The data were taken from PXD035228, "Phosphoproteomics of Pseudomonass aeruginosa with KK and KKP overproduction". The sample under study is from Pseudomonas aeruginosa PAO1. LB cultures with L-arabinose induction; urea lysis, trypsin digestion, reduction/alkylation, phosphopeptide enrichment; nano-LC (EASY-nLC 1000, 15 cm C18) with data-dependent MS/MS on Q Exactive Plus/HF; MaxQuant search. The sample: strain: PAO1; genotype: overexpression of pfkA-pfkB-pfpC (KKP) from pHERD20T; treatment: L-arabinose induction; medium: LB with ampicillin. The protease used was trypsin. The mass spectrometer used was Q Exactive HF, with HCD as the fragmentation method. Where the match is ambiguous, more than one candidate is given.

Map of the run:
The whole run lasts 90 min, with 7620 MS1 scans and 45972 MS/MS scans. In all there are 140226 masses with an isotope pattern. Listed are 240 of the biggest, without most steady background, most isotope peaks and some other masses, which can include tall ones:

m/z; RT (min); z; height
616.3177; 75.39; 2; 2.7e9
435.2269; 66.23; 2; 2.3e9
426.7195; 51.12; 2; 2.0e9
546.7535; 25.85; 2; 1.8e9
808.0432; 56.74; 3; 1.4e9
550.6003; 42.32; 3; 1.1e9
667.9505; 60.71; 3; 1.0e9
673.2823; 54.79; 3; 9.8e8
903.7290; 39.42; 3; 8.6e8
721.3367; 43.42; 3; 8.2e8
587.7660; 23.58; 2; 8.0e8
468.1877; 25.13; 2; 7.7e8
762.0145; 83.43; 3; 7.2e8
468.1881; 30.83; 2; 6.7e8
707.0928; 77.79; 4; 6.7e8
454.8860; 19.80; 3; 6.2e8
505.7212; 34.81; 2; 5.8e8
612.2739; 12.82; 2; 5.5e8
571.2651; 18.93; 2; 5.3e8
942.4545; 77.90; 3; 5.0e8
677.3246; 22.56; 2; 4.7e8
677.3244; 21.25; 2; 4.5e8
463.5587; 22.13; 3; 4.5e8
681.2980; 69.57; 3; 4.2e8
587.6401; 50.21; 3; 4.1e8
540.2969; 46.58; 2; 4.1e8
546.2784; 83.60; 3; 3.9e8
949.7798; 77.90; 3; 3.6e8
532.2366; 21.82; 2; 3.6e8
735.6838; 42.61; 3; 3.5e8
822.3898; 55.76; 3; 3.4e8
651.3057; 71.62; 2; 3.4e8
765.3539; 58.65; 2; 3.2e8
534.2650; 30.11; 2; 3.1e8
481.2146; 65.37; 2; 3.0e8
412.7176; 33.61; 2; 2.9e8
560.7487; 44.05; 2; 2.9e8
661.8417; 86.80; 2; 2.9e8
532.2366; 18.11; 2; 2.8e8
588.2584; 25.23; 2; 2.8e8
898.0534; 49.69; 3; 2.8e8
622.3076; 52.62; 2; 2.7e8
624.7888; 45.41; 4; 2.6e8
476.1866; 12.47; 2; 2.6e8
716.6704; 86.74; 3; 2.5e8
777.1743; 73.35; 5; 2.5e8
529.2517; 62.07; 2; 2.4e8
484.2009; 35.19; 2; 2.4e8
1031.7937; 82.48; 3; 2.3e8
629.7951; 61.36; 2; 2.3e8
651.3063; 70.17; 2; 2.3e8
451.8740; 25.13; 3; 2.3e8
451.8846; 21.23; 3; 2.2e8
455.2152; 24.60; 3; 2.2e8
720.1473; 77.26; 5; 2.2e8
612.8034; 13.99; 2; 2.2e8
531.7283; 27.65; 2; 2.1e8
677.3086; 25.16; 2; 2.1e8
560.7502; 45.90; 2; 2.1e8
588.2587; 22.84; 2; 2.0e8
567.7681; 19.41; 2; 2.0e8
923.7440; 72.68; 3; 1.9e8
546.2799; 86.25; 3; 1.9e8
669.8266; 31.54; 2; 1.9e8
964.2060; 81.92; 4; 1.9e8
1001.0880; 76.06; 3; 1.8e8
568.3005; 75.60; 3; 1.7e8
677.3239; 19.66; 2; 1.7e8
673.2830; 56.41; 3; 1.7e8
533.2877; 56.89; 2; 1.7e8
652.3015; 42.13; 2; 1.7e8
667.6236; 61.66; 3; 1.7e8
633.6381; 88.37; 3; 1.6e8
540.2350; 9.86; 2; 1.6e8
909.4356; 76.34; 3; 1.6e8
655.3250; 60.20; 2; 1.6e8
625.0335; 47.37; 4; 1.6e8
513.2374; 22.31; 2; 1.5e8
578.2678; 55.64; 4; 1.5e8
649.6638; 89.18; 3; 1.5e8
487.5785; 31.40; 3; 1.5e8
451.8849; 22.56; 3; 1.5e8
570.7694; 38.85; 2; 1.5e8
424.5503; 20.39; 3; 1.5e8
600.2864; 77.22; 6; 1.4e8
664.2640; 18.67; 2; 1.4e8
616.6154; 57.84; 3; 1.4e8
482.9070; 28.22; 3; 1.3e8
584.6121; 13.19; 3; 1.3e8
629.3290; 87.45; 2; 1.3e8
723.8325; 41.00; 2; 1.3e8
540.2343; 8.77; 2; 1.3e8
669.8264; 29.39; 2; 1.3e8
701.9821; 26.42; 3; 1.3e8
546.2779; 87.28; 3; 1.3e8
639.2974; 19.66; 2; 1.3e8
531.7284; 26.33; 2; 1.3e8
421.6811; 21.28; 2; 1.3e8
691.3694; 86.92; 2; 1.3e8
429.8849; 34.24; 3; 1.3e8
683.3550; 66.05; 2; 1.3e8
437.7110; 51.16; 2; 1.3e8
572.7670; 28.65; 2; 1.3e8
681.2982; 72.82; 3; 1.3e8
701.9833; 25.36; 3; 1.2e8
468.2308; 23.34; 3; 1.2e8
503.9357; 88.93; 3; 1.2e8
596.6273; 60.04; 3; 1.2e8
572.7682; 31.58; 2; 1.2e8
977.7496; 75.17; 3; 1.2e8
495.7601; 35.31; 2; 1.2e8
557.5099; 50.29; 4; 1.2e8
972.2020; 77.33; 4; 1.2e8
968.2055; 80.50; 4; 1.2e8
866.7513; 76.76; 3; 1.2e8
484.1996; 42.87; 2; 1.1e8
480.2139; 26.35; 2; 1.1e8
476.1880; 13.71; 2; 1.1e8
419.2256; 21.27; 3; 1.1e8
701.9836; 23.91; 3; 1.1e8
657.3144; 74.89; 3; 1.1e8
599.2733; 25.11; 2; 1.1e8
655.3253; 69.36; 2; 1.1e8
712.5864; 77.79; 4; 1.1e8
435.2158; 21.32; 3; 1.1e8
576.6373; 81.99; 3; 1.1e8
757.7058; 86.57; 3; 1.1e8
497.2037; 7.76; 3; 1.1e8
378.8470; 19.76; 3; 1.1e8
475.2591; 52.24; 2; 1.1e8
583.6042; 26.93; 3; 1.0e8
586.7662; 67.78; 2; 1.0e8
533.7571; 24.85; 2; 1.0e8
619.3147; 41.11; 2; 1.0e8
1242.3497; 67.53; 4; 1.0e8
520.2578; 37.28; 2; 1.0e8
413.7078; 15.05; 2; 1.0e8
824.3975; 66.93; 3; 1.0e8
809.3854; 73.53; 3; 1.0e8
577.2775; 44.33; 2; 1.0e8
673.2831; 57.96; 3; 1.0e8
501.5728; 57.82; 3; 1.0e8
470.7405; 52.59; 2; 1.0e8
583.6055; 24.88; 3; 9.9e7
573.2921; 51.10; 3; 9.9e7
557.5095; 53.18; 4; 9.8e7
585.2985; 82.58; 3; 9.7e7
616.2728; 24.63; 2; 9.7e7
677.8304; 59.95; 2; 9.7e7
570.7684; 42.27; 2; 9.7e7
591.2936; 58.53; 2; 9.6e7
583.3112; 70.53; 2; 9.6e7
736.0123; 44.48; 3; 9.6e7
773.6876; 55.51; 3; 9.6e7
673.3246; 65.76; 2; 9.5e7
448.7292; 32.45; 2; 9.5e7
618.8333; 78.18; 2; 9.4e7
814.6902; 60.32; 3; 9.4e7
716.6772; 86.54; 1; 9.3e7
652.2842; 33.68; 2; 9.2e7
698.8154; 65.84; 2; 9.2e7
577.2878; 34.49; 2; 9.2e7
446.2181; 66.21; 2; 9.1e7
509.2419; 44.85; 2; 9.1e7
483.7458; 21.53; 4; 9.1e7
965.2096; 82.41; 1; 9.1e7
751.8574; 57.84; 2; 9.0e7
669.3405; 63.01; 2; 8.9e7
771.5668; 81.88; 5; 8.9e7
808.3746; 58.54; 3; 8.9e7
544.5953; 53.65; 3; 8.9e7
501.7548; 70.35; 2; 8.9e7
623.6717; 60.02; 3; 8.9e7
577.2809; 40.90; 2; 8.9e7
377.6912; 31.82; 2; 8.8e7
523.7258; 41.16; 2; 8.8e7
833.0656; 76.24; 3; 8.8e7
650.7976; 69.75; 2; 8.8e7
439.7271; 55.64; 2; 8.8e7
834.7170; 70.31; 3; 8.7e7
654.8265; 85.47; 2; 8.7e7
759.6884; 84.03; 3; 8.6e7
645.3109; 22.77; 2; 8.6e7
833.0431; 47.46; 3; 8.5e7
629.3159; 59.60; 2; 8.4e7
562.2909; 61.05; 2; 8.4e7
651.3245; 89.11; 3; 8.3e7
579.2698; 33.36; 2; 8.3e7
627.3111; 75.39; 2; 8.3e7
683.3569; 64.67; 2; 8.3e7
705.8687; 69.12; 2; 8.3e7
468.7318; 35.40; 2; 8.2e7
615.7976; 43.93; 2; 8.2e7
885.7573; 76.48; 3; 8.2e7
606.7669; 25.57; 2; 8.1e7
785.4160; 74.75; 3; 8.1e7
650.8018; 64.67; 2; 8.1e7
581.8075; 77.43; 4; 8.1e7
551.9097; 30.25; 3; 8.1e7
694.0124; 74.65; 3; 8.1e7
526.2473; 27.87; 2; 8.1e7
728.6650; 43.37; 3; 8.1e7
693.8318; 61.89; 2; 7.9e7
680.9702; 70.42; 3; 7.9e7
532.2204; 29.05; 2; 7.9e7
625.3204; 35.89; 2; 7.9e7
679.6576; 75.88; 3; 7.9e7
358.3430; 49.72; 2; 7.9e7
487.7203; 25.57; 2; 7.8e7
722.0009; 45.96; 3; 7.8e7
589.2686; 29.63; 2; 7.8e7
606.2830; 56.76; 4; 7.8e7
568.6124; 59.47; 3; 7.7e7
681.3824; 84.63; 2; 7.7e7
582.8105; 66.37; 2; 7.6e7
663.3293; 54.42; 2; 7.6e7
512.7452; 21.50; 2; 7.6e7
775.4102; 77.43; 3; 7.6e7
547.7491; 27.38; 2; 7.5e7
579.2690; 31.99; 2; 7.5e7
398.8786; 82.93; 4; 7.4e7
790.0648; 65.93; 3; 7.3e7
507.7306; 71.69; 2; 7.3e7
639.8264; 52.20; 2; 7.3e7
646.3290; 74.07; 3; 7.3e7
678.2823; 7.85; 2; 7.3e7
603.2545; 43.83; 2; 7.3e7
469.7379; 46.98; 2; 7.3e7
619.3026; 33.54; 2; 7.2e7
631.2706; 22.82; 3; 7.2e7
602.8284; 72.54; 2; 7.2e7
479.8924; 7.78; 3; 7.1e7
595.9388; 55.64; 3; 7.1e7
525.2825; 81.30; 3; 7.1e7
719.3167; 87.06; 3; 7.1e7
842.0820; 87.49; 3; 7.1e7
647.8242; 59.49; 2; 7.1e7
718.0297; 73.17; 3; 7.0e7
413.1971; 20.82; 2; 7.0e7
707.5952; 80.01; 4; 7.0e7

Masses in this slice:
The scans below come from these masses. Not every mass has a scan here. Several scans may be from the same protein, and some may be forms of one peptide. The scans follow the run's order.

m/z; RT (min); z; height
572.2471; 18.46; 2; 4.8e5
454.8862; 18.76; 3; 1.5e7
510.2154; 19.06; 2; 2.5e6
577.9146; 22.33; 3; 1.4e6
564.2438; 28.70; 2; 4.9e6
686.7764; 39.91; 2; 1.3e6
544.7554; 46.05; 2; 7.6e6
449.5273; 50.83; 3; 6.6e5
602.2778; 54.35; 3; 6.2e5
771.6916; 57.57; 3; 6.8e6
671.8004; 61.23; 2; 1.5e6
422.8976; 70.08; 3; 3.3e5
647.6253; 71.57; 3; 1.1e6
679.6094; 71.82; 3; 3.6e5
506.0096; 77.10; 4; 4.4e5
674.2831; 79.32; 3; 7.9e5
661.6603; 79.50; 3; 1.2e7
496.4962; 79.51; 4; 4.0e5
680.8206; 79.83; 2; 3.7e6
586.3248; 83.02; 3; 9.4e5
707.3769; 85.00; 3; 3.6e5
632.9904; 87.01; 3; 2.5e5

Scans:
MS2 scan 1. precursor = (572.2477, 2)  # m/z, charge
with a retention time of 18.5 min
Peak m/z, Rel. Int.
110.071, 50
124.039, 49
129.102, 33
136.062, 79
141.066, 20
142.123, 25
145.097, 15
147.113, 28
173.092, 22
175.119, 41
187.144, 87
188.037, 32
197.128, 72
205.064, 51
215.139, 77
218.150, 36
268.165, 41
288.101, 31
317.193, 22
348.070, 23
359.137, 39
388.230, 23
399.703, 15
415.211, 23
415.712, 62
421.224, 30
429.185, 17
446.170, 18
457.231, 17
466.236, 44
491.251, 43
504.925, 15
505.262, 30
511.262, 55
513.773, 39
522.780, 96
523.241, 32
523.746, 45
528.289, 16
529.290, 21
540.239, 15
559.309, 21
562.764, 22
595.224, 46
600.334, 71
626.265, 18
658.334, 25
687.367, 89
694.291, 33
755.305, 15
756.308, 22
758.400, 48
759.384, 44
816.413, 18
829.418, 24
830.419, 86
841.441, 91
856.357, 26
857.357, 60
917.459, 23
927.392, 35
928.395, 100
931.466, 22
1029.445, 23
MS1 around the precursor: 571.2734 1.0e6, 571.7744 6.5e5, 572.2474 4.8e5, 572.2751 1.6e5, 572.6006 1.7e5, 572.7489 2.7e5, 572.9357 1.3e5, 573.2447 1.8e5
Peptide call: GM[Oxidation]T[Phospho]ASPEGVAK
Confidence: 0.99
Protein: Thioredoxin peroxidase (PA3529, Q9HY81)
Fragment ions: 129.10 (y(1)-H2O) | 141.07 (b(2)-CH4SO) | 147.11 (y(1)) | 205.06 (b(2)) | 218.15 (y(2)) | 288.10 (b(3)-H3PO4) | 359.14 (b(4)-H3PO4) | 421.22 (y(9)-H3PO4++) | 446.17 (b(5)-H3PO4) | 540.24 (precursor-CH4SO++) | 600.33 (y(6)) | 687.37 (y(7)) | 758.40 (y(8)) | 841.44 (y(9)-H3PO4)

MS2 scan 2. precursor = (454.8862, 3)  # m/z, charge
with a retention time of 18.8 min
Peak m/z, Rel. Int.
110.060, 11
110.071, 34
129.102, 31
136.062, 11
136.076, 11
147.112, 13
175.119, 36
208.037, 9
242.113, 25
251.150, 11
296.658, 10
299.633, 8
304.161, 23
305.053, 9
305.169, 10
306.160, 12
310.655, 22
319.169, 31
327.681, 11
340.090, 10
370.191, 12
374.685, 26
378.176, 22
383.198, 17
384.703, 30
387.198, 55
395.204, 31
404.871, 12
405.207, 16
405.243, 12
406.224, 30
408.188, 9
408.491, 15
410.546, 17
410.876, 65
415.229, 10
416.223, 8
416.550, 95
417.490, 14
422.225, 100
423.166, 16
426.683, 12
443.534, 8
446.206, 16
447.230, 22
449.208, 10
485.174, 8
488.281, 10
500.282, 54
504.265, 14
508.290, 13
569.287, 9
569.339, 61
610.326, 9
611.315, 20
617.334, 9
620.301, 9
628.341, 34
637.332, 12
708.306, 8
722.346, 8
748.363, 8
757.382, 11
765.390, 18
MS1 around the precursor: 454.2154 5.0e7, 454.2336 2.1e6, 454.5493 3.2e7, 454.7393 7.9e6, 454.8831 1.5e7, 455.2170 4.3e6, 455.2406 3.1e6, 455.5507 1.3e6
Peptide call: KEHLEQIT[Phospho]ER
Confidence: 0.99
Protein: Probable ClpA/B protease ATP binding subunit (PA0459, Q9I659)
Fragment ions: 110.07 (imm(H)) | 175.12 (y(1)) | 251.15 (HL internal) | 299.63 (y(4)++) | 304.16 (y(2)) | 310.66 (b(5)-NH3++) | 319.17 (b(5)++) | 374.69 (b(6)-NH3++) | 378.18 (b(3)-NH3) | 383.20 (b(6)++) | 387.20 (y(3)-H3PO4) | 395.20 (b(3)) | 422.23 (precursor-H3PO4+++) | 423.17 (QIT[Phospho] internal) | 449.21 (precursor-NH3+++) | 485.17 (y(3)) | 500.28 (y(4)-H3PO4) | 504.27 (y(8)-H3PO4++) | 508.29 (b(4)) | 620.30 (b(5)-NH3) | 628.34 (y(5)-H3PO4) | 637.33 (b(5)) | 708.31 (y(5)-H2O) | 748.36 (b(6)-NH3) | 757.38 (y(6)-H3PO4) | 765.39 (b(6))

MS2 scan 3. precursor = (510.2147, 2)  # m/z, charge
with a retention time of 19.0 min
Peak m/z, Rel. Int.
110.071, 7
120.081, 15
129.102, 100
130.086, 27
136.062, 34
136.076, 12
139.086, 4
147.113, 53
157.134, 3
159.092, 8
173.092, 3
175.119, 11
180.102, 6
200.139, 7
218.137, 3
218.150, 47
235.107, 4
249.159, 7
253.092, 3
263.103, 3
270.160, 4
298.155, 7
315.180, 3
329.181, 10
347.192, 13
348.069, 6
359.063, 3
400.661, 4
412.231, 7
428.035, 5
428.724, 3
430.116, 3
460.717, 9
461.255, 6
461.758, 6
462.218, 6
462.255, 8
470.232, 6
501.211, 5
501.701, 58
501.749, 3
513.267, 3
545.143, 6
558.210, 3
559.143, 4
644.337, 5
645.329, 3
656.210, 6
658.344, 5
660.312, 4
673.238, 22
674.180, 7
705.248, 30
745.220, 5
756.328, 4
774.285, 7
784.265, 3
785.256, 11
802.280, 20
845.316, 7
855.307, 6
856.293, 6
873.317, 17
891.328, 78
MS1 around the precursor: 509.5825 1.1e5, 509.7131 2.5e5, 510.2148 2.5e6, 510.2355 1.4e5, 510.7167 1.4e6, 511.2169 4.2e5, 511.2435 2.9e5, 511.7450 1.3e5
Peptide call: KWY[Phospho]DEAK
Confidence: 0.99
Protein: Probable ClpA/B protease ATP binding subunit (PA0459, Q9I659)
Fragment ions: 129.10 (y(1)-H2O) | 130.09 (y(1)-NH3) | 136.08 (imm(Y)) | 147.11 (y(1)) | 159.09 (imm(W)) | 200.14 (y(2)-H2O) | 218.15 (y(2)) | 298.16 (b(2)-NH3) | 315.18 (b(2)) | 329.18 (y(3)-H2O) | 347.19 (y(3)) | 359.06 (Y[Phospho]D internal) | 430.12 (WY[Phospho] internal) | 462.22 (y(4)) | 501.21 (precursor-H2O++) | 501.70 (precursor-NH3++) | 545.14 (WY[Phospho]D internal) | 558.21 (b(3)) | 559.14 (Y[Phospho]DEA internal) | 656.21 (b(4)-NH3) | 673.24 (b(4)) | 705.25 (y(5)) | 774.29 (a(5)) | 784.27 (b(5)-H2O) | 785.26 (b(5)-NH3) | 802.28 (b(5)) | 845.32 (a(6)) | 855.31 (b(6)-H2O) | 856.29 (b(6)-NH3) | 873.32 (b(6)) | 891.33 (y(6))

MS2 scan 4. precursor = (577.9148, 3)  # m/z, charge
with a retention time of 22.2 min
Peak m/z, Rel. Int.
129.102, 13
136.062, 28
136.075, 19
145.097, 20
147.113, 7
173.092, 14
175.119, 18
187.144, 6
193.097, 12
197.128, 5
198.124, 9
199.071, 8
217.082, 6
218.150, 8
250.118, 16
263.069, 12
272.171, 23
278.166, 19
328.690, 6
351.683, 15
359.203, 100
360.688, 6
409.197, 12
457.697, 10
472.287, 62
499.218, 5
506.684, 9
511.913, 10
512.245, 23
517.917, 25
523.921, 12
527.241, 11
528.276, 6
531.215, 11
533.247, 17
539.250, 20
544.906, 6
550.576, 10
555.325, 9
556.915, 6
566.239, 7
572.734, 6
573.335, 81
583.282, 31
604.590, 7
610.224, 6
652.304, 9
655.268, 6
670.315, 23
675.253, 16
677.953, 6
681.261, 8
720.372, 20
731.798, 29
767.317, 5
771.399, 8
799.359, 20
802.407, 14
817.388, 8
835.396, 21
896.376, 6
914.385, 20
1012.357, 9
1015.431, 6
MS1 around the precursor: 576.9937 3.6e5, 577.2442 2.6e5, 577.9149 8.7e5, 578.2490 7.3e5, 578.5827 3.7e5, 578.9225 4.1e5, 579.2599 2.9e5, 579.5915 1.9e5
Peptide call: GAS[Phospho]KGEASEDM[Oxidation]TISPR
Confidence: 0.99
Protein: Probable ClpA/B protease ATP binding subunit (PA0459, Q9I659)
Fragment ions: 175.12 (y(1)) | 199.07 (SE-H2O internal) | 217.08 (SE internal) | 263.07 (DM[Oxidation] internal) | 272.17 (y(2)) | 278.17 (y(5)-H2O++) | 328.69 (y(6)-CH4SO++) | 351.68 (y(6)-H2O++) | 359.20 (y(3)) | 360.69 (y(6)++) | 409.20 (y(7)-H2O++) | 457.70 (b(10)-H3PO4++) | 472.29 (y(4)) | 506.68 (b(10)++) | 512.25 (b(6)-H3PO4) | 531.22 (b(11)-H3PO4++) | 555.33 (y(5)-H2O) | 573.34 (y(5)) | 583.28 (b(7)-H3PO4) | 610.22 (b(6)) | 670.32 (b(8)-H3PO4) | 681.26 (b(7)) | 720.37 (y(6)) | 771.40 (y(7)-CH4SO) | 799.36 (b(9)-H3PO4) | 817.39 (y(7)-H2O) | 835.40 (y(7)) | 914.39 (b(10)-H3PO4) | 1012.36 (b(10))

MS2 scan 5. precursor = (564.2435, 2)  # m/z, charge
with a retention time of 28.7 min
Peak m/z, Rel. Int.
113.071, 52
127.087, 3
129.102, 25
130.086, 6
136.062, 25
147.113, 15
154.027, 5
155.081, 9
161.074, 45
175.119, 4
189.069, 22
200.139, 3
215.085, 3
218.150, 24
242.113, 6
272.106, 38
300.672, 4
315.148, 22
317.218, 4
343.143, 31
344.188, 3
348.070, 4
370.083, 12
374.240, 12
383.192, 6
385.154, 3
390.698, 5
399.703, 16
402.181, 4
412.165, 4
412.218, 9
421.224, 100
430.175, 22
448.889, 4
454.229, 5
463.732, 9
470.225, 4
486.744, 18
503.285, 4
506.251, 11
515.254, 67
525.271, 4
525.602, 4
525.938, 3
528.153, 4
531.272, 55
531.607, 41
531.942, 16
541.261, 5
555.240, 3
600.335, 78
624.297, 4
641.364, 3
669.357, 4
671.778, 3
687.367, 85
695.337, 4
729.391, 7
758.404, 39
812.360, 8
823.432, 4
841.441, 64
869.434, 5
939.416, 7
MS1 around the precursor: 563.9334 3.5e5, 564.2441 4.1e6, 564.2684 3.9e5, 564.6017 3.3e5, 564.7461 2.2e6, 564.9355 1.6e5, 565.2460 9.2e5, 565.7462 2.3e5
Against scan 1, the neutral mass is about 16.01 Da lighter. Recurring here: that scan's y(1), y(2), y(6), y(7) and y(8).
Peptide call: GMT[Phospho]ASPEGVAK
Confidence: 0.99
Protein: Thioredoxin peroxidase (PA3529, Q9HY81)
Fragment ions: 129.10 (y(1)-H2O) | 130.09 (y(1)-NH3) | 147.11 (y(1)) | 161.07 (a(2)) | 189.07 (b(2)) | 200.14 (y(2)-H2O) | 218.15 (y(2)) | 272.11 (b(3)-H3PO4) | 300.67 (y(6)++) | 317.22 (y(3)) | 343.14 (b(4)-H3PO4) | 344.19 (y(7)++) | 370.08 (b(3)) | 374.24 (y(4)) | 383.19 (PEGV internal) | 421.22 (y(9)-H3PO4++) | 430.18 (b(5)-H3PO4) | 454.23 (PEGVA internal) | 486.74 (y(10)-H3PO4++) | 503.29 (y(5)) | 515.25 (precursor-H3PO4++) | 528.15 (b(5)) | 555.24 (precursor-H2O++) | 600.34 (y(6)) | 669.36 (y(7)-H2O) | 687.37 (y(7)) | 758.40 (y(8)) | 812.36 (b(9)-H3PO4) | 841.44 (y(9)-H3PO4) | 939.42 (y(9))

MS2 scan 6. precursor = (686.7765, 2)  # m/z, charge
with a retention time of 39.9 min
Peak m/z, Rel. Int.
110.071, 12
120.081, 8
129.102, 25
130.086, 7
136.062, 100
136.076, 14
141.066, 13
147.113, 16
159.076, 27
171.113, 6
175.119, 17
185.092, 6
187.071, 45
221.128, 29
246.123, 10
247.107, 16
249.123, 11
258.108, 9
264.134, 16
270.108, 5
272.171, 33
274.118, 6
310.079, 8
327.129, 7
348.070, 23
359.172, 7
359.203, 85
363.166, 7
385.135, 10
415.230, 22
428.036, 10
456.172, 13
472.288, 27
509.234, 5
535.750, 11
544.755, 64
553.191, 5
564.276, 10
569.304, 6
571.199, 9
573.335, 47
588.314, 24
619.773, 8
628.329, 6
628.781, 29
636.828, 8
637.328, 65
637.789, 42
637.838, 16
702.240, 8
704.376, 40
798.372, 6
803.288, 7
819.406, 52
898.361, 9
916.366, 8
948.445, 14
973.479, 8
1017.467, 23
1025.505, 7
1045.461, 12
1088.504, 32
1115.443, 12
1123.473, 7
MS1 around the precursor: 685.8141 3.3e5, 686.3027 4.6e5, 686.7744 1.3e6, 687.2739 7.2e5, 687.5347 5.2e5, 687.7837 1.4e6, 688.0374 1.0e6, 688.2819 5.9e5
Against scan 4, the neutral mass is about 359.18 Da lighter. The peaks in common include scan 4's y(1), y(2), y(3), y(4) and y(5).
Peptide call: GEAS[Phospho]EDMTISPR
Confidence: 0.99
Protein: Probable ClpA/B protease ATP binding subunit (PA0459, Q9I659)
Fragment ions: 159.08 (a(2)) | 175.12 (y(1)) | 185.09 (SP internal) | 187.07 (b(2)) | 258.11 (b(3)) | 272.17 (y(2)) | 327.13 (b(4)-H3PO4) | 359.20 (y(3)) | 456.17 (b(5)-H3PO4) | 472.29 (y(4)) | 509.23 (y(9)-H3PO4++) | 544.76 (y(10)-H3PO4++) | 571.20 (b(6)-H3PO4) | 573.34 (y(5)) | 637.79 (precursor-H3PO4++) | 702.24 (b(7)-H3PO4) | 704.38 (y(6)) | 803.29 (b(8)-H3PO4) | 819.41 (y(7)) | 916.37 (b(9)-H3PO4) | 948.45 (y(8)) | 1017.47 (y(9)-H3PO4) | 1088.50 (y(10)-H3PO4) | 1115.44 (y(9))

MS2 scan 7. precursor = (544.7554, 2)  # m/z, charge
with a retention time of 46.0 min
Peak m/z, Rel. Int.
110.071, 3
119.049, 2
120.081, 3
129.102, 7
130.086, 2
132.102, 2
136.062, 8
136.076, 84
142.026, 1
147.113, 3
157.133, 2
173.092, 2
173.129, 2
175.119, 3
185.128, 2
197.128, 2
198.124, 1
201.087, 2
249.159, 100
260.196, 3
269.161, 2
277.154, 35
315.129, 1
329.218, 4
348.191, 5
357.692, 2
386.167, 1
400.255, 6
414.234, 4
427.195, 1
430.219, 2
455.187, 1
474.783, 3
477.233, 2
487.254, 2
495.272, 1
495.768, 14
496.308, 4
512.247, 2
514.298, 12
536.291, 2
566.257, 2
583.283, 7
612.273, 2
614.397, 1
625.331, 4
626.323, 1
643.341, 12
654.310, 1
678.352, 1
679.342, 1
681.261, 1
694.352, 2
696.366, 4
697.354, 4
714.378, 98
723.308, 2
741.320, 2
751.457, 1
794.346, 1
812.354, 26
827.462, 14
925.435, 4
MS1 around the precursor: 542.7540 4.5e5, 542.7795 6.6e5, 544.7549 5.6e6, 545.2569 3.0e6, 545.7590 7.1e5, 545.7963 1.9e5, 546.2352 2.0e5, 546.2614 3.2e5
Peptide call: YLAENAS[Phospho]KL
Confidence: 0.99
Protein: Thioredoxin peroxidase (PA3529, Q9HY81)
Fragment ions: 132.10 (y(1)) | 136.08 (imm(Y)) | 157.13 (LA-CO internal) | 173.09 (AE-CO internal) | 185.13 (LA internal) | 201.09 (AE internal) | 249.16 (a(2)) | 260.20 (y(2)) | 277.15 (b(2)) | 315.13 (AEN internal) | 329.22 (y(3)-H3PO4) | 348.19 (b(3)) | 357.69 (y(7)-H3PO4++) | 386.17 (AENA internal) | 400.26 (y(4)-H3PO4) | 414.23 (y(8)-H3PO4++) | 427.20 (y(3)) | 430.22 (b(8)-H3PO4++) | 477.23 (b(4)) | 495.77 (precursor-H3PO4++) | 514.30 (y(5)-H3PO4) | 612.27 (y(5)) | 643.34 (y(6)-H3PO4) | 714.38 (y(7)-H3PO4) | 723.31 (y(6)-H2O) | 741.32 (y(6)) | 794.35 (y(7)-H2O) | 812.35 (y(7)) | 827.46 (y(8)-H3PO4) | 925.44 (y(8))

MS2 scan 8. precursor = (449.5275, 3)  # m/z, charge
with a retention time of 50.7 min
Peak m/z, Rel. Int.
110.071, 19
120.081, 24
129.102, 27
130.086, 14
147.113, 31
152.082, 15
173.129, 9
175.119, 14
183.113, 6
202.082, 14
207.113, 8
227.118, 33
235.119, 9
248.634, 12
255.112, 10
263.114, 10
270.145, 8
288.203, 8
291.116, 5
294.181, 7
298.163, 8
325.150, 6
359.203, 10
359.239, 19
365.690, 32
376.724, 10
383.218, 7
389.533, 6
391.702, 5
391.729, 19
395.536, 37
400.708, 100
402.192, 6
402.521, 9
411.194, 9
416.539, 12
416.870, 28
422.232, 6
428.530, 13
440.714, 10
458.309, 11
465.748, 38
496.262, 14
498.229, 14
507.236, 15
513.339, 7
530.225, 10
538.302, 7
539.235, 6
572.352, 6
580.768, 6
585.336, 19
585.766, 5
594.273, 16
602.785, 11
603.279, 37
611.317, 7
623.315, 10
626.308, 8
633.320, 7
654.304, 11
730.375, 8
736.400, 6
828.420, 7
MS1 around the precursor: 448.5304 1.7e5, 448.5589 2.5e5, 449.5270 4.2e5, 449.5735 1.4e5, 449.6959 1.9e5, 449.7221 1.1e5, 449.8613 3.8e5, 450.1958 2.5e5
Peptide call: [Acetyl]-M[Oxidation]FS[Phospho]LPHHSPR
Confidence: 0.70
Lower-ranked matches: other [0.30]
Protein: Isochorismatase-like domain-containing protein (PA5507, Q9HT66), if the peptide is right
Fragment ions: 110.07 (imm(H)) | 120.08 (imm(F)) | 175.12 (y(1)) | 248.63 (y(4)++) | 359.20 (y(3)) | 365.69 (y(6)++) | 416.87 (precursor-H3PO4+++) | 422.23 (y(7)++) | 496.26 (y(4)) | 633.32 (y(5)) | 730.38 (y(6))

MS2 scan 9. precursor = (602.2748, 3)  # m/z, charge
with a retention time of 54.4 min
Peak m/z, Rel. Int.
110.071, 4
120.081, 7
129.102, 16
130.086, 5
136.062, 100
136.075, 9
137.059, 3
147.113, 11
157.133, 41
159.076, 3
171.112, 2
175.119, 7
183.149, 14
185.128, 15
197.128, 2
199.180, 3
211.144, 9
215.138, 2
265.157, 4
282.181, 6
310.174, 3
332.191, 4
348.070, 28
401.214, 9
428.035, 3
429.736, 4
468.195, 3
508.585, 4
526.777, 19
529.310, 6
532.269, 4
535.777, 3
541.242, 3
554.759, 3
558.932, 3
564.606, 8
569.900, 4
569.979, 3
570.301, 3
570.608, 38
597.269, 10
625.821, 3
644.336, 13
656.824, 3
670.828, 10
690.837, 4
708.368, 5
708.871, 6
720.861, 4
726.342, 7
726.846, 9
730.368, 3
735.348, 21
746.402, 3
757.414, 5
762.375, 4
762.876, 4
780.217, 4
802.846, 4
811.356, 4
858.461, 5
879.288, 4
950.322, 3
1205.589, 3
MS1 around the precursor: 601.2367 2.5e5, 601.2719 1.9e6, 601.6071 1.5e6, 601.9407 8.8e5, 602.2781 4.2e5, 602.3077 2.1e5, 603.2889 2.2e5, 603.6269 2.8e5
Peptide call: no confident match

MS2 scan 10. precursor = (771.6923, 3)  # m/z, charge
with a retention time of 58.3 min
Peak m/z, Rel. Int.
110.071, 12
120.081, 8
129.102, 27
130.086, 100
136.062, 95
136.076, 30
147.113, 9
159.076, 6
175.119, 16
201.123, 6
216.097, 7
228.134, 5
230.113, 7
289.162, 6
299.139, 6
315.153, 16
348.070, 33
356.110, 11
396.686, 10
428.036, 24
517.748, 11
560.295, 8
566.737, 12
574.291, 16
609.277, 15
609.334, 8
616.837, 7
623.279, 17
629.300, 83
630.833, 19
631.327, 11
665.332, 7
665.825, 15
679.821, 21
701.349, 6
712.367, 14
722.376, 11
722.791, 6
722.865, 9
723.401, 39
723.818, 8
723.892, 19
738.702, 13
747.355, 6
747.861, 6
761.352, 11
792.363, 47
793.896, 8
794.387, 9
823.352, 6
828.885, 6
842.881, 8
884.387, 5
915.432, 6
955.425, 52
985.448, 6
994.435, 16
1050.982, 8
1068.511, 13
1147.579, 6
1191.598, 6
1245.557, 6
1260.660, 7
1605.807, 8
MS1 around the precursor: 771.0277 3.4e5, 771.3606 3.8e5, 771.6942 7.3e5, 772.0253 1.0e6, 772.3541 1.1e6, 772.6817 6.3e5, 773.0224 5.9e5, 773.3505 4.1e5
Peptide call: KLTEHPS[Phospho]GSDLLYYPNENR
Confidence: 0.60
Lower-ranked matches: KLTEHPSGS[Phospho]DLLYYPNENR [0.30]
The peaks do not settle the modification site.
Protein: Pyocin-S2 immunity protein (imm2, Q06579) (or a close relative)
Fragment ions, assuming the first: 110.07 (imm(H)) | 136.08 (imm(Y)) | 175.12 (y(1)) | 289.16 (y(2)) | 315.15 (y(5)++) | 396.69 (y(6)++) | 517.75 (b(10)-H3PO4++) | 566.74 (b(10)++) | 574.29 (b(11)-H3PO4++) | 609.33 (b(5)) | 623.28 (b(11)++) | 629.30 (y(5)) | 630.83 (b(12)-H3PO4++) | 679.82 (b(12)++) | 712.37 (b(13)-H3PO4++) | 761.35 (b(13)++) | 792.36 (y(6)) | 793.90 (b(14)-H3PO4++) | 842.88 (b(14)++) | 955.43 (y(7)) | 1068.51 (y(8)) | 1147.58 (b(11)-H3PO4) | 1245.56 (b(11)) | 1260.66 (b(12)-H3PO4)

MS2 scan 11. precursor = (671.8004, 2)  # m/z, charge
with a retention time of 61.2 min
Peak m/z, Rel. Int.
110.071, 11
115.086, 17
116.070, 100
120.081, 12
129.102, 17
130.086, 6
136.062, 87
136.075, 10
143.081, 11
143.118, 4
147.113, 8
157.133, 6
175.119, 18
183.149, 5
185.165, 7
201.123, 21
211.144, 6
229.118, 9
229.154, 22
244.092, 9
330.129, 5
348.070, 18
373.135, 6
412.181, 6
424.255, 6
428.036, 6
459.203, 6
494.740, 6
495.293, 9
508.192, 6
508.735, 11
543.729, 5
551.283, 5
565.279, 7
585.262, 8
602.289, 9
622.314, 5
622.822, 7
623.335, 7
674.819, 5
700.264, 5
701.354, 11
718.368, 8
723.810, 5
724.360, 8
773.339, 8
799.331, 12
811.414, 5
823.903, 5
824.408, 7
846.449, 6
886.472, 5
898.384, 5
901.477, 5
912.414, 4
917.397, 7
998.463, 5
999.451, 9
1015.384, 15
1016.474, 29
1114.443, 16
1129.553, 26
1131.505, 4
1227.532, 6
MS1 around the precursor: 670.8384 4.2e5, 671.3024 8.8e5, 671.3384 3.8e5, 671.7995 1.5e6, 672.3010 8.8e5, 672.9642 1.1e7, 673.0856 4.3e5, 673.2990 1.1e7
Peptide call: no reliable match

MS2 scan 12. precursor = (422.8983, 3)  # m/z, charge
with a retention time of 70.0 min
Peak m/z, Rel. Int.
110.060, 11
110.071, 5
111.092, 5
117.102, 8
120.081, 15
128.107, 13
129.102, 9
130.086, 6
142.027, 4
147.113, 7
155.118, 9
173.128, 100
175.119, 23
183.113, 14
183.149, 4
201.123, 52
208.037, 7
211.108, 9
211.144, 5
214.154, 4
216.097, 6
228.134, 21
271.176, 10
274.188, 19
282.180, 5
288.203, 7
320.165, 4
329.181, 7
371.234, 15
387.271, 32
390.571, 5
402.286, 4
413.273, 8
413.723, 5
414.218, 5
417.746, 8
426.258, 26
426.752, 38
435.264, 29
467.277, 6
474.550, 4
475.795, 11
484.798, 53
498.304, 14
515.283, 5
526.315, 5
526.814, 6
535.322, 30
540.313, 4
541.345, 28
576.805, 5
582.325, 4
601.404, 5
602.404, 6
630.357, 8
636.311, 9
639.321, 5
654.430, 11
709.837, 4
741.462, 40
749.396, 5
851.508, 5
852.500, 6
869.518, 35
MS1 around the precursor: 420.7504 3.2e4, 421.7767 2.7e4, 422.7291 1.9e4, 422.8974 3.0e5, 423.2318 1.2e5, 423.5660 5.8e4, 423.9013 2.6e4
Peptide call: EGEVVPPANVVR selected as M+1
Confidence: 0.40
Lower-ranked matches: GFDLANITFIR [0.15]; other [0.45]
Another sequence also explains some of the peaks.
Protein: NAD-specific glutamate dehydrogenase (gdhB, Q9HZE0), if the peptide is right
Fragment ions, assuming the first: 175.12 (y(1)) | 274.19 (y(2)) | 417.75 (y(8)-NH3++) | 426.26 (y(8)++) | 467.28 (y(9)-NH3++) | 475.80 (y(9)++) | 540.31 (y(10)++) | 851.51 (y(8))

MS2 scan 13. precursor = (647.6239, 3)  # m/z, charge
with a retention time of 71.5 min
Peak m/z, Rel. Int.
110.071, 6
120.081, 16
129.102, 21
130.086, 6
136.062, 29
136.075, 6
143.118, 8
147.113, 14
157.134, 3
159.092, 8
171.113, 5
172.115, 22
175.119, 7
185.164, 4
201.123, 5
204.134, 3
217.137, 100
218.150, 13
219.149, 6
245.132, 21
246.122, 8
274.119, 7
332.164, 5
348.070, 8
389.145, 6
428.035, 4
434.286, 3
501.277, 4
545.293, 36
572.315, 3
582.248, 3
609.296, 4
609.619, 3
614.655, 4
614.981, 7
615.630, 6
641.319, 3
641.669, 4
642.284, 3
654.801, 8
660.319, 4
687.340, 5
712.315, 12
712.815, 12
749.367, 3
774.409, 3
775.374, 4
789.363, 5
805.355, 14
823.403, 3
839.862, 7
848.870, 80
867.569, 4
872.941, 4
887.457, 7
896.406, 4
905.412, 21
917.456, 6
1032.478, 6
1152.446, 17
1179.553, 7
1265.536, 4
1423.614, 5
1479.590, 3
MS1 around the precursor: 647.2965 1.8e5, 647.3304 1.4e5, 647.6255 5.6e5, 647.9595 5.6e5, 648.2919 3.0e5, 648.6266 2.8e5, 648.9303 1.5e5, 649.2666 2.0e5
Peptide call: MLSWDEFDKEDPTEAK
Confidence: 0.99
Protein: Ribonucleoside-diphosphate reductase subunit beta (nrdB, Q9I4I2)
Fragment ions: 120.08 (imm(F)) | 129.10 (y(1)-H2O) | 130.09 (y(1)-NH3) | 147.11 (y(1)) | 159.09 (imm(W)) | 201.12 (y(2)-NH3) | 217.14 (a(2)) | 218.15 (y(2)) | 245.13 (b(2)) | 246.12 (SW-CO internal) | 274.12 (SW internal) | 332.16 (b(3)) | 389.15 (SWD internal) | 545.29 (y(5)) | 654.80 (y(11)++) | 660.32 (y(6)) | 712.32 (y(12)++) | 712.82 (y(12)++ isotope) | 789.36 (y(7)) | 805.36 (y(13)++) | 839.86 (y(14)-H2O++) | 848.87 (y(14)++) | 896.41 (y(15)-H2O++) | 905.41 (y(15)++) | 917.46 (y(8)) | 1032.48 (y(9)) | 1179.55 (y(10)) | 1423.61 (y(12))

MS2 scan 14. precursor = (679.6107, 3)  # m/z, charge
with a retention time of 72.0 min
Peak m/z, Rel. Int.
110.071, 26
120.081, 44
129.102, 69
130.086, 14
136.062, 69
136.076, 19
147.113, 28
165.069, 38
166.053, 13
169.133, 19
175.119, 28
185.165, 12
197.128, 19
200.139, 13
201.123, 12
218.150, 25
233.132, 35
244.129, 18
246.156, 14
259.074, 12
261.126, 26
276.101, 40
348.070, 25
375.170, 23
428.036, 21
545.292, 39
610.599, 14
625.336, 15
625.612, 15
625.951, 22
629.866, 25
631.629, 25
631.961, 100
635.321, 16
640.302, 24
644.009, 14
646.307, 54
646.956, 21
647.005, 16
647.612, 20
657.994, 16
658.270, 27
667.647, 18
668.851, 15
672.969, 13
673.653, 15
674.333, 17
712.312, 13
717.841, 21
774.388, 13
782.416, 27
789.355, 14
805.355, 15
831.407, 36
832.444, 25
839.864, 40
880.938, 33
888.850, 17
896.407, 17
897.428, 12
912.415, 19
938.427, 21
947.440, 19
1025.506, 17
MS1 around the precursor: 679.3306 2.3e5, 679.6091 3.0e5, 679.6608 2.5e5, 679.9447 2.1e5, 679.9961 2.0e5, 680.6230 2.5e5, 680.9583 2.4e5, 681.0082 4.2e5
Against scan 13, the neutral mass is about 95.96 Da heavier. Shared peaks include scan 13's y(1), y(2), y(5), y(7), y(12)++ and y(13)++.
Peptide call: M[Oxidation]LS[Phospho]WDEFDKEDPTEAK
Confidence: 0.98
Protein: Ribonucleoside-diphosphate reductase subunit beta (nrdB, Q9I4I2)
Fragment ions: 120.08 (imm(F)) | 129.10 (y(1)-H2O) | 130.09 (y(1)-NH3) | 147.11 (y(1)) | 197.13 (b(2)-CH4SO) | 200.14 (y(2)-H2O) | 201.12 (y(2)-NH3) | 218.15 (y(2)) | 233.13 (a(2)) | 261.13 (b(2)) | 545.29 (y(5)) | 646.96 (precursor-H3PO4+++) | 712.31 (y(12)++) | 789.36 (y(7)) | 805.36 (y(13)++) | 839.86 (y(14)-H3PO4++) | 888.85 (y(14)++) | 896.41 (y(15)-H3PO4++)

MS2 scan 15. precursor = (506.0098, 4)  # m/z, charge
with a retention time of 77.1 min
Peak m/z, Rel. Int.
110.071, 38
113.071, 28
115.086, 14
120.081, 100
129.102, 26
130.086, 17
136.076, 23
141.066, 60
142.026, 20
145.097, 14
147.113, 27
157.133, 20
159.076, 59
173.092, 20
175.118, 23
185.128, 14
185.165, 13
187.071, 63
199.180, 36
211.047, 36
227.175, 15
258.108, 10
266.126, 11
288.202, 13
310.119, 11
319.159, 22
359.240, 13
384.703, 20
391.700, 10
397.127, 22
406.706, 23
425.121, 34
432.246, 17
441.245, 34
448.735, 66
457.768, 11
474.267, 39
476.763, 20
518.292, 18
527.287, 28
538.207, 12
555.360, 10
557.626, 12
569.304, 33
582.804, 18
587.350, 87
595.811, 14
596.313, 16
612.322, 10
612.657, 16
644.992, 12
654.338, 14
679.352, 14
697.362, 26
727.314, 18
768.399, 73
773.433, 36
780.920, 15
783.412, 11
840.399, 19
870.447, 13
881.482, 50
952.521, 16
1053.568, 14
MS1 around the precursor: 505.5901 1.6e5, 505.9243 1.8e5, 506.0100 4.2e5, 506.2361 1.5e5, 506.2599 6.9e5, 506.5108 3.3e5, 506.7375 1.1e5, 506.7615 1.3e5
Peptide call: ADFQHQLQTALAQHLGDK
Confidence: 0.99
Protein: NAD-specific glutamate dehydrogenase (gdhB, Q9HZE0)
Fragment ions: 110.07 (imm(H)) | 120.08 (imm(F)) | 129.10 (y(1)-H2O) | 130.09 (y(1)-NH3) | 145.10 (TA-CO internal) | 147.11 (y(1)) | 157.13 (AL-CO internal) | 159.08 (a(2)) | 173.09 (TA internal) | 185.13 (AL internal) | 187.07 (b(2)) | 266.13 (QH internal) | 319.16 (y(3)) | 384.70 (y(7)++) | 432.25 (y(4)) | 441.25 (y(8)++) | 476.76 (y(9)++) | 527.29 (y(10)++) | 569.30 (y(5)) | 582.80 (y(11)-NH3++) | 612.32 (y(16)+++) | 612.66 (y(16)+++ isotope) | 679.35 (y(6)-H2O) | 697.36 (y(6)) | 727.31 (b(6)) | 768.40 (y(7)) | 840.40 (b(7)) | 881.48 (y(8)) | 952.52 (y(9)) | 1053.57 (y(10))

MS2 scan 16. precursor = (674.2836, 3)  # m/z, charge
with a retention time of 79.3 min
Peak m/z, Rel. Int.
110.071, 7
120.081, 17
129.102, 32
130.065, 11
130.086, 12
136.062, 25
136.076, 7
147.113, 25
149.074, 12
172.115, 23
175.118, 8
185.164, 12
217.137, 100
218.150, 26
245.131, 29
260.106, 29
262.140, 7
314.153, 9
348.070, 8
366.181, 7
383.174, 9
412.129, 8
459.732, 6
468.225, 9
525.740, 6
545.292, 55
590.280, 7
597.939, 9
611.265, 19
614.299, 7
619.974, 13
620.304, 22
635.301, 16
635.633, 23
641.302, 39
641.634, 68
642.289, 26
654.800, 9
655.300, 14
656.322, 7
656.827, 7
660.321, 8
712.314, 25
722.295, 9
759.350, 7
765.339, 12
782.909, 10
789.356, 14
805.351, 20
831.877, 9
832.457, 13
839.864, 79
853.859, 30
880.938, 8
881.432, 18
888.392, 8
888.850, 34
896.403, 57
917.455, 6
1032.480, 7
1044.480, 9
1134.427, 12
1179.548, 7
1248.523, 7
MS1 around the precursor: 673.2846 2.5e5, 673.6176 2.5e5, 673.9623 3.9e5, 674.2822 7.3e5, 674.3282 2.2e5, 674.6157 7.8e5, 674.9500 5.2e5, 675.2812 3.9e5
Compared with scan 14, this peptide measures about 15.98 Da lighter. Shared peaks include scan 14's y(1), y(2), y(5), y(7), y(12)++, y(13)++ and y(14)++.
Peptide call: MLS[Phospho]WDEFDKEDPTEAK
Confidence: 0.99
Protein: Ribonucleoside-diphosphate reductase subunit beta (nrdB, Q9I4I2)
Fragment ions: 120.08 (imm(F)) | 129.10 (y(1)-H2O) | 130.09 (y(1)-NH3) | 147.11 (y(1)) | 217.14 (a(2)) | 218.15 (y(2)) | 245.13 (b(2)) | 314.15 (b(3)-H3PO4) | 412.13 (b(3)) | 545.29 (y(5)) | 590.28 (y(10)++) | 654.80 (y(11)++) | 655.30 (y(11)++ isotope) | 660.32 (y(6)) | 712.31 (y(12)++) | 789.36 (y(7)) | 805.35 (y(13)++) | 839.86 (y(14)-H3PO4++) | 888.85 (y(14)++) | 896.40 (y(15)-H3PO4++) | 917.46 (y(8)) | 1032.48 (y(9)) | 1179.55 (y(10))

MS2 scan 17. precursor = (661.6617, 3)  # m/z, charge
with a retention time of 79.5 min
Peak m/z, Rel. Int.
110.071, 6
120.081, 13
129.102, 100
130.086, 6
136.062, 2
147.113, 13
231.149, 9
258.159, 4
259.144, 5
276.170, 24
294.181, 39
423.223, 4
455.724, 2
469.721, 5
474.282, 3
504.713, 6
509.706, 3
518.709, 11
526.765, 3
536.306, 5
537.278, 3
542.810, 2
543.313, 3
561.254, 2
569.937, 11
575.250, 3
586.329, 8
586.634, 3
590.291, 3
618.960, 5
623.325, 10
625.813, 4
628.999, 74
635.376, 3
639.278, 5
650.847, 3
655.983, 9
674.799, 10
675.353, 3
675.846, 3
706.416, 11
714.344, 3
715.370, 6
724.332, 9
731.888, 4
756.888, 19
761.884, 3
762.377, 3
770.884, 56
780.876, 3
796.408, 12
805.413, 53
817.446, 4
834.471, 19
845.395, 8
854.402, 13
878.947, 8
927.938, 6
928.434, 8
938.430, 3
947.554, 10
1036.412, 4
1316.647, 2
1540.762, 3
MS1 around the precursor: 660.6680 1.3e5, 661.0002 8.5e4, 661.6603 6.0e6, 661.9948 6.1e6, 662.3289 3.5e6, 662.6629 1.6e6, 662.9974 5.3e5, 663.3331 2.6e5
Peptide call: KFPT[Phospho]EESHIQAVLEFK
Confidence: 0.99
Protein: Pyocin-S2 immunity protein (imm2, Q06579) (or a close relative)
Fragment ions: 110.07 (imm(H)) | 120.08 (imm(F)) | 129.10 (y(1)-H2O) | 130.09 (y(1)-NH3) | 147.11 (y(1)) | 258.16 (b(2)-H2O) | 259.14 (b(2)-NH3) | 276.17 (b(2)) | 294.18 (y(2)) | 423.22 (y(3)) | 469.72 (b(8)-H3PO4++) | 474.28 (y(8)++) | 509.71 (b(8)-H2O++) | 518.71 (b(8)++) | 536.31 (y(4)) | 542.81 (y(9)++) | 543.31 (y(9)++ isotope) | 569.94 (y(14)+++) | 575.25 (b(9)++) | 586.33 (y(10)++) | 590.29 (b(10)-H3PO4++) | 618.96 (y(15)+++) | 625.81 (b(11)-H3PO4++) | 629.00 (precursor-H3PO4+++) | 635.38 (y(5)) | 639.28 (b(10)++) | 650.85 (y(11)++) | 655.98 (precursor-NH3+++) | 674.80 (b(11)++) | 706.42 (y(6)) | 714.34 (b(6)-H3PO4) | 715.37 (y(12)++) | 724.33 (b(12)++) | 731.89 (b(13)-H3PO4++) | 756.89 (y(13)-H3PO4++) | 780.88 (b(13)++) | 796.41 (b(14)-H3PO4++) | 805.41 (y(14)-H3PO4++) | 817.45 (y(7)-NH3) | 834.47 (y(7)) | 845.40 (b(14)++) | 854.40 (y(14)++) | 878.95 (y(15)-H3PO4++) | 927.94 (y(15)++) | 928.43 (y(15)++ isotope) | 938.43 (b(8)-H3PO4) | 947.55 (y(8)) | 1036.41 (b(8))

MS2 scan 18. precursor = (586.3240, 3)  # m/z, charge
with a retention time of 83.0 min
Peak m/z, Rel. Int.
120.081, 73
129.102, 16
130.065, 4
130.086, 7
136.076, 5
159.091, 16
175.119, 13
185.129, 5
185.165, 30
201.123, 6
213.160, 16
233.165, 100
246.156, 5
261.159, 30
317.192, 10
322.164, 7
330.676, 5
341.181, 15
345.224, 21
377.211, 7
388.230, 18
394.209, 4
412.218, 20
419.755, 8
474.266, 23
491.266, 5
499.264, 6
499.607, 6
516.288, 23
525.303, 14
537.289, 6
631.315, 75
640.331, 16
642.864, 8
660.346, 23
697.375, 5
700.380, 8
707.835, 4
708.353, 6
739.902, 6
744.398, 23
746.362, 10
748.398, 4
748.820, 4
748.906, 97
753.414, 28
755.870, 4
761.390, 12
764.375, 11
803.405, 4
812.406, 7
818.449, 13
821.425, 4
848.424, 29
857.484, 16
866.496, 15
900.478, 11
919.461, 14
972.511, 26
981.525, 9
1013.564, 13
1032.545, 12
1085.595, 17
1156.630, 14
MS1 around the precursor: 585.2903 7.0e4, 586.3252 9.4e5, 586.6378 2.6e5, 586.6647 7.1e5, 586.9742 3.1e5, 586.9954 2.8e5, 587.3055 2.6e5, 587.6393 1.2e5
Peptide call: FLPDKAIDLIDQAAAR
Confidence: 0.98
Protein: Probable ClpA/B protease ATP binding subunit (PA0459, Q9I659)
Fragment ions: 120.08 (imm(F)) | 175.12 (y(1)) | 185.13 (AI internal) | 233.17 (a(2)) | 246.16 (y(2)) | 261.16 (b(2)) | 317.19 (y(3)) | 341.18 (PDK internal) | 388.23 (y(4)) | 412.22 (PDKA internal) | 499.26 (y(5)-NH3) | 499.61 (y(14)+++) | 516.29 (y(5)) | 525.30 (PDKAI internal) | 631.32 (y(6)) | 640.33 (PDKAID internal) | 642.86 (y(12)++) | 700.38 (y(13)++) | 739.90 (y(14)-H2O++) | 744.40 (y(7)) | 748.91 (y(14)++) | 857.48 (y(8)) | 900.48 (b(8)) | 972.51 (y(9)) | 1013.56 (b(9)) | 1085.60 (y(10)) | 1156.63 (y(11))

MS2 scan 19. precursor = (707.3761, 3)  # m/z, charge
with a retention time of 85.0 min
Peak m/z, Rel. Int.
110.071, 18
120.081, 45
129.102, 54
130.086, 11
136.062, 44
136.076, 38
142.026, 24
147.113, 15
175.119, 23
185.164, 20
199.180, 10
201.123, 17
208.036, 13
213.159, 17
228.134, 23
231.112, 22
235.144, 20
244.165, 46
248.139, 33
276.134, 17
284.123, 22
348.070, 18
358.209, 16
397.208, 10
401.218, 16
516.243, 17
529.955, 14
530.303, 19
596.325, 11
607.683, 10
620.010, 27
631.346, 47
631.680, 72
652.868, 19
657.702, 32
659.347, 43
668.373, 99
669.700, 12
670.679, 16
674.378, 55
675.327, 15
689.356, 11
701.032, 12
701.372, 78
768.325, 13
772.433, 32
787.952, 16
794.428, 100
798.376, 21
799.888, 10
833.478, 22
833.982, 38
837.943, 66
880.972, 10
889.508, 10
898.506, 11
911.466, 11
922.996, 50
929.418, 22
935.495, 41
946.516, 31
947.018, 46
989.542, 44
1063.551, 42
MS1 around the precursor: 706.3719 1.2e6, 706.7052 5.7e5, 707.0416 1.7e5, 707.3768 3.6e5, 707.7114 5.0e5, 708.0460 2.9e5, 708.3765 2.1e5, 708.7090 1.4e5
Peptide call: QFGLSPADLKQYIEANAVR
Confidence: 0.99
Protein: Probable ClpA/B protease ATP binding subunit (PA0459, Q9I659)
Fragment ions: 120.08 (imm(F)) | 136.08 (imm(Y)) | 175.12 (y(1)) | 248.14 (a(2)) | 276.13 (b(2)) | 284.12 (PAD internal) | 397.21 (PADL internal) | 516.24 (b(5)-NH3) | 530.30 (y(5)) | 596.33 (y(10)++) | 652.87 (y(11)++) | 659.35 (y(6)) | 772.43 (y(7)) | 794.43 (y(14)++) | 798.38 (b(8)-H2O) | 837.94 (y(15)++) | 911.47 (b(9)-H2O) | 923.00 (y(17)++) | 935.50 (y(8)) | 1063.55 (y(9))

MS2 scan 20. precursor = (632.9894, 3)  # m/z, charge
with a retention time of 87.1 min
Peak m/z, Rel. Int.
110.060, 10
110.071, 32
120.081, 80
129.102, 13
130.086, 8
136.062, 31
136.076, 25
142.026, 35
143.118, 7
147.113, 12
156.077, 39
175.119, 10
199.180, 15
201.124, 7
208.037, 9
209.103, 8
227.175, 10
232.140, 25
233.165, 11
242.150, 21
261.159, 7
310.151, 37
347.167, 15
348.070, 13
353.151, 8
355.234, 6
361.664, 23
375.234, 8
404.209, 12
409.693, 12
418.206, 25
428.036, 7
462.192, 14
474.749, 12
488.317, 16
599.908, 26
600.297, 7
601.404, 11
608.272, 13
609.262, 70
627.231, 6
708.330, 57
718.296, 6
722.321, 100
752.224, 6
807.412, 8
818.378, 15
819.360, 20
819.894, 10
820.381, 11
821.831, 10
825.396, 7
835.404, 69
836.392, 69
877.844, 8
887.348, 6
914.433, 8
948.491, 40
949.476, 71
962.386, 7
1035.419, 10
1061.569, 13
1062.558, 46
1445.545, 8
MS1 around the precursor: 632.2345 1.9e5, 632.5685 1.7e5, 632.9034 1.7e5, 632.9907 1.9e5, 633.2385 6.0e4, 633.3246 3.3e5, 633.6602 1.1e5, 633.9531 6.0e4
Peptide call: AHADVNNILLQVFDDGR
Confidence: 0.99
Protein: Probable ClpA/B protease ATP binding subunit (PA0459, Q9I659)
Fragment ions: 110.07 (imm(H)) | 120.08 (imm(F)) | 175.12 (y(1)) | 199.18 (IL-CO internal) | 209.10 (b(2)) | 227.18 (IL internal) | 232.14 (y(2)) | 242.15 (LQ internal) | 347.17 (y(3)) | 353.15 (b(7)-NH3++) | 355.23 (LLQ internal) | 361.66 (b(7)++) | 409.69 (b(8)-NH3++) | 418.21 (b(8)++) | 462.19 (y(4)) | 474.75 (b(9)++) | 608.27 (b(6)) | 609.26 (y(5)) | 708.33 (y(6)) | 722.32 (b(7)) | 807.41 (a(8)) | 818.38 (b(8)-NH3) | 819.36 (y(7)-NH3) | 835.40 (b(8)) | 836.39 (y(7)) | 948.49 (b(9)) | 949.48 (y(8)) | 1061.57 (b(10)) | 1062.56 (y(9))

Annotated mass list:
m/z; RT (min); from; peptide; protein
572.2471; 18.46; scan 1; GM[Oxidation]T[Phospho]ASPEGVAK; Thioredoxin peroxidase (Q9HY81)
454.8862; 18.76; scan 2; KEHLEQIT[Phospho]ER; Probable ClpA/B protease ATP binding subunit (Q9I659)
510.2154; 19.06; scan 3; KWY[Phospho]DEAK; Probable ClpA/B protease ATP binding subunit (Q9I659)
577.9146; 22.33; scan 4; GAS[Phospho]KGEASEDM[Oxidation]TISPR; Probable ClpA/B protease ATP binding subunit (Q9I659)
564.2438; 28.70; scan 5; GMT[Phospho]ASPEGVAK; Thioredoxin peroxidase (Q9HY81)
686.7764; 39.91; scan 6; GEAS[Phospho]EDMTISPR; Probable ClpA/B protease ATP binding subunit (Q9I659)
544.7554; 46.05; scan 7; YLAENAS[Phospho]KL; Thioredoxin peroxidase (Q9HY81)
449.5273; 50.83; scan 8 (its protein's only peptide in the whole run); [Acetyl]-M[Oxidation]FS[Phospho]LPHHSPR (uncertain); Isochorismatase-like domain-containing protein (Q9HT66), if the peptide is right (rests on one peptide)
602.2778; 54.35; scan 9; no label; -
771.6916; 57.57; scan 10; KLTEHPS[Phospho]GSDLLYYPNENR (site uncertain); imm2 (or a close relative)
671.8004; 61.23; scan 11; no label; -
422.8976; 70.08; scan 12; EGEVVPPANVVR selected as M+1 (only a guess); gdhB, if the peptide is right
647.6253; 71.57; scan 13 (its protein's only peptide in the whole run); MLSWDEFDKEDPTEAK; nrdB (rests on one peptide)
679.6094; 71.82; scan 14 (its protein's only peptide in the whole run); M[Oxidation]LS[Phospho]WDEFDKEDPTEAK; nrdB (rests on one peptide)
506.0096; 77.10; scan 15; ADFQHQLQTALAQHLGDK; gdhB
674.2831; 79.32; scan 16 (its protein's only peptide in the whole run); MLS[Phospho]WDEFDKEDPTEAK; nrdB (rests on one peptide)
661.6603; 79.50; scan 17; KFPT[Phospho]EESHIQAVLEFK; imm2 (or a close relative)
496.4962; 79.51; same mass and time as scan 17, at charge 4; KFPT[Phospho]EESHIQAVLEFK; imm2 (or a close relative)
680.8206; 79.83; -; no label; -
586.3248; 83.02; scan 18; FLPDKAIDLIDQAAAR; Probable ClpA/B protease ATP binding subunit (Q9I659)
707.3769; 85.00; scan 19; QFGLSPADLKQYIEANAVR; Probable ClpA/B protease ATP binding subunit (Q9I659)
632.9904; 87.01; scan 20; AHADVNNILLQVFDDGR; Probable ClpA/B protease ATP binding subunit (Q9I659)

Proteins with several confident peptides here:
- Scans 1, 5 and 7: 2 peptides of Thioredoxin peroxidase (PA3529, Q9HY81). These scans cover residues 181-200 of its 200 residues.
- Scans 2, 3, 4, 6, 18, 19 and 20: 7 peptides of Probable ClpA/B protease ATP binding subunit (PA0459, Q9I659). These scans cover residues 51-85, 388-403, 436-442, 452-461 and 624-640 of its 850 residues.
- Scans 10 and 17: 2 peptides of Pyocin-S2 immunity protein (imm2, Q06579). These scans cover residues 27-61 of its 87 residues. Each could also come from a close relative.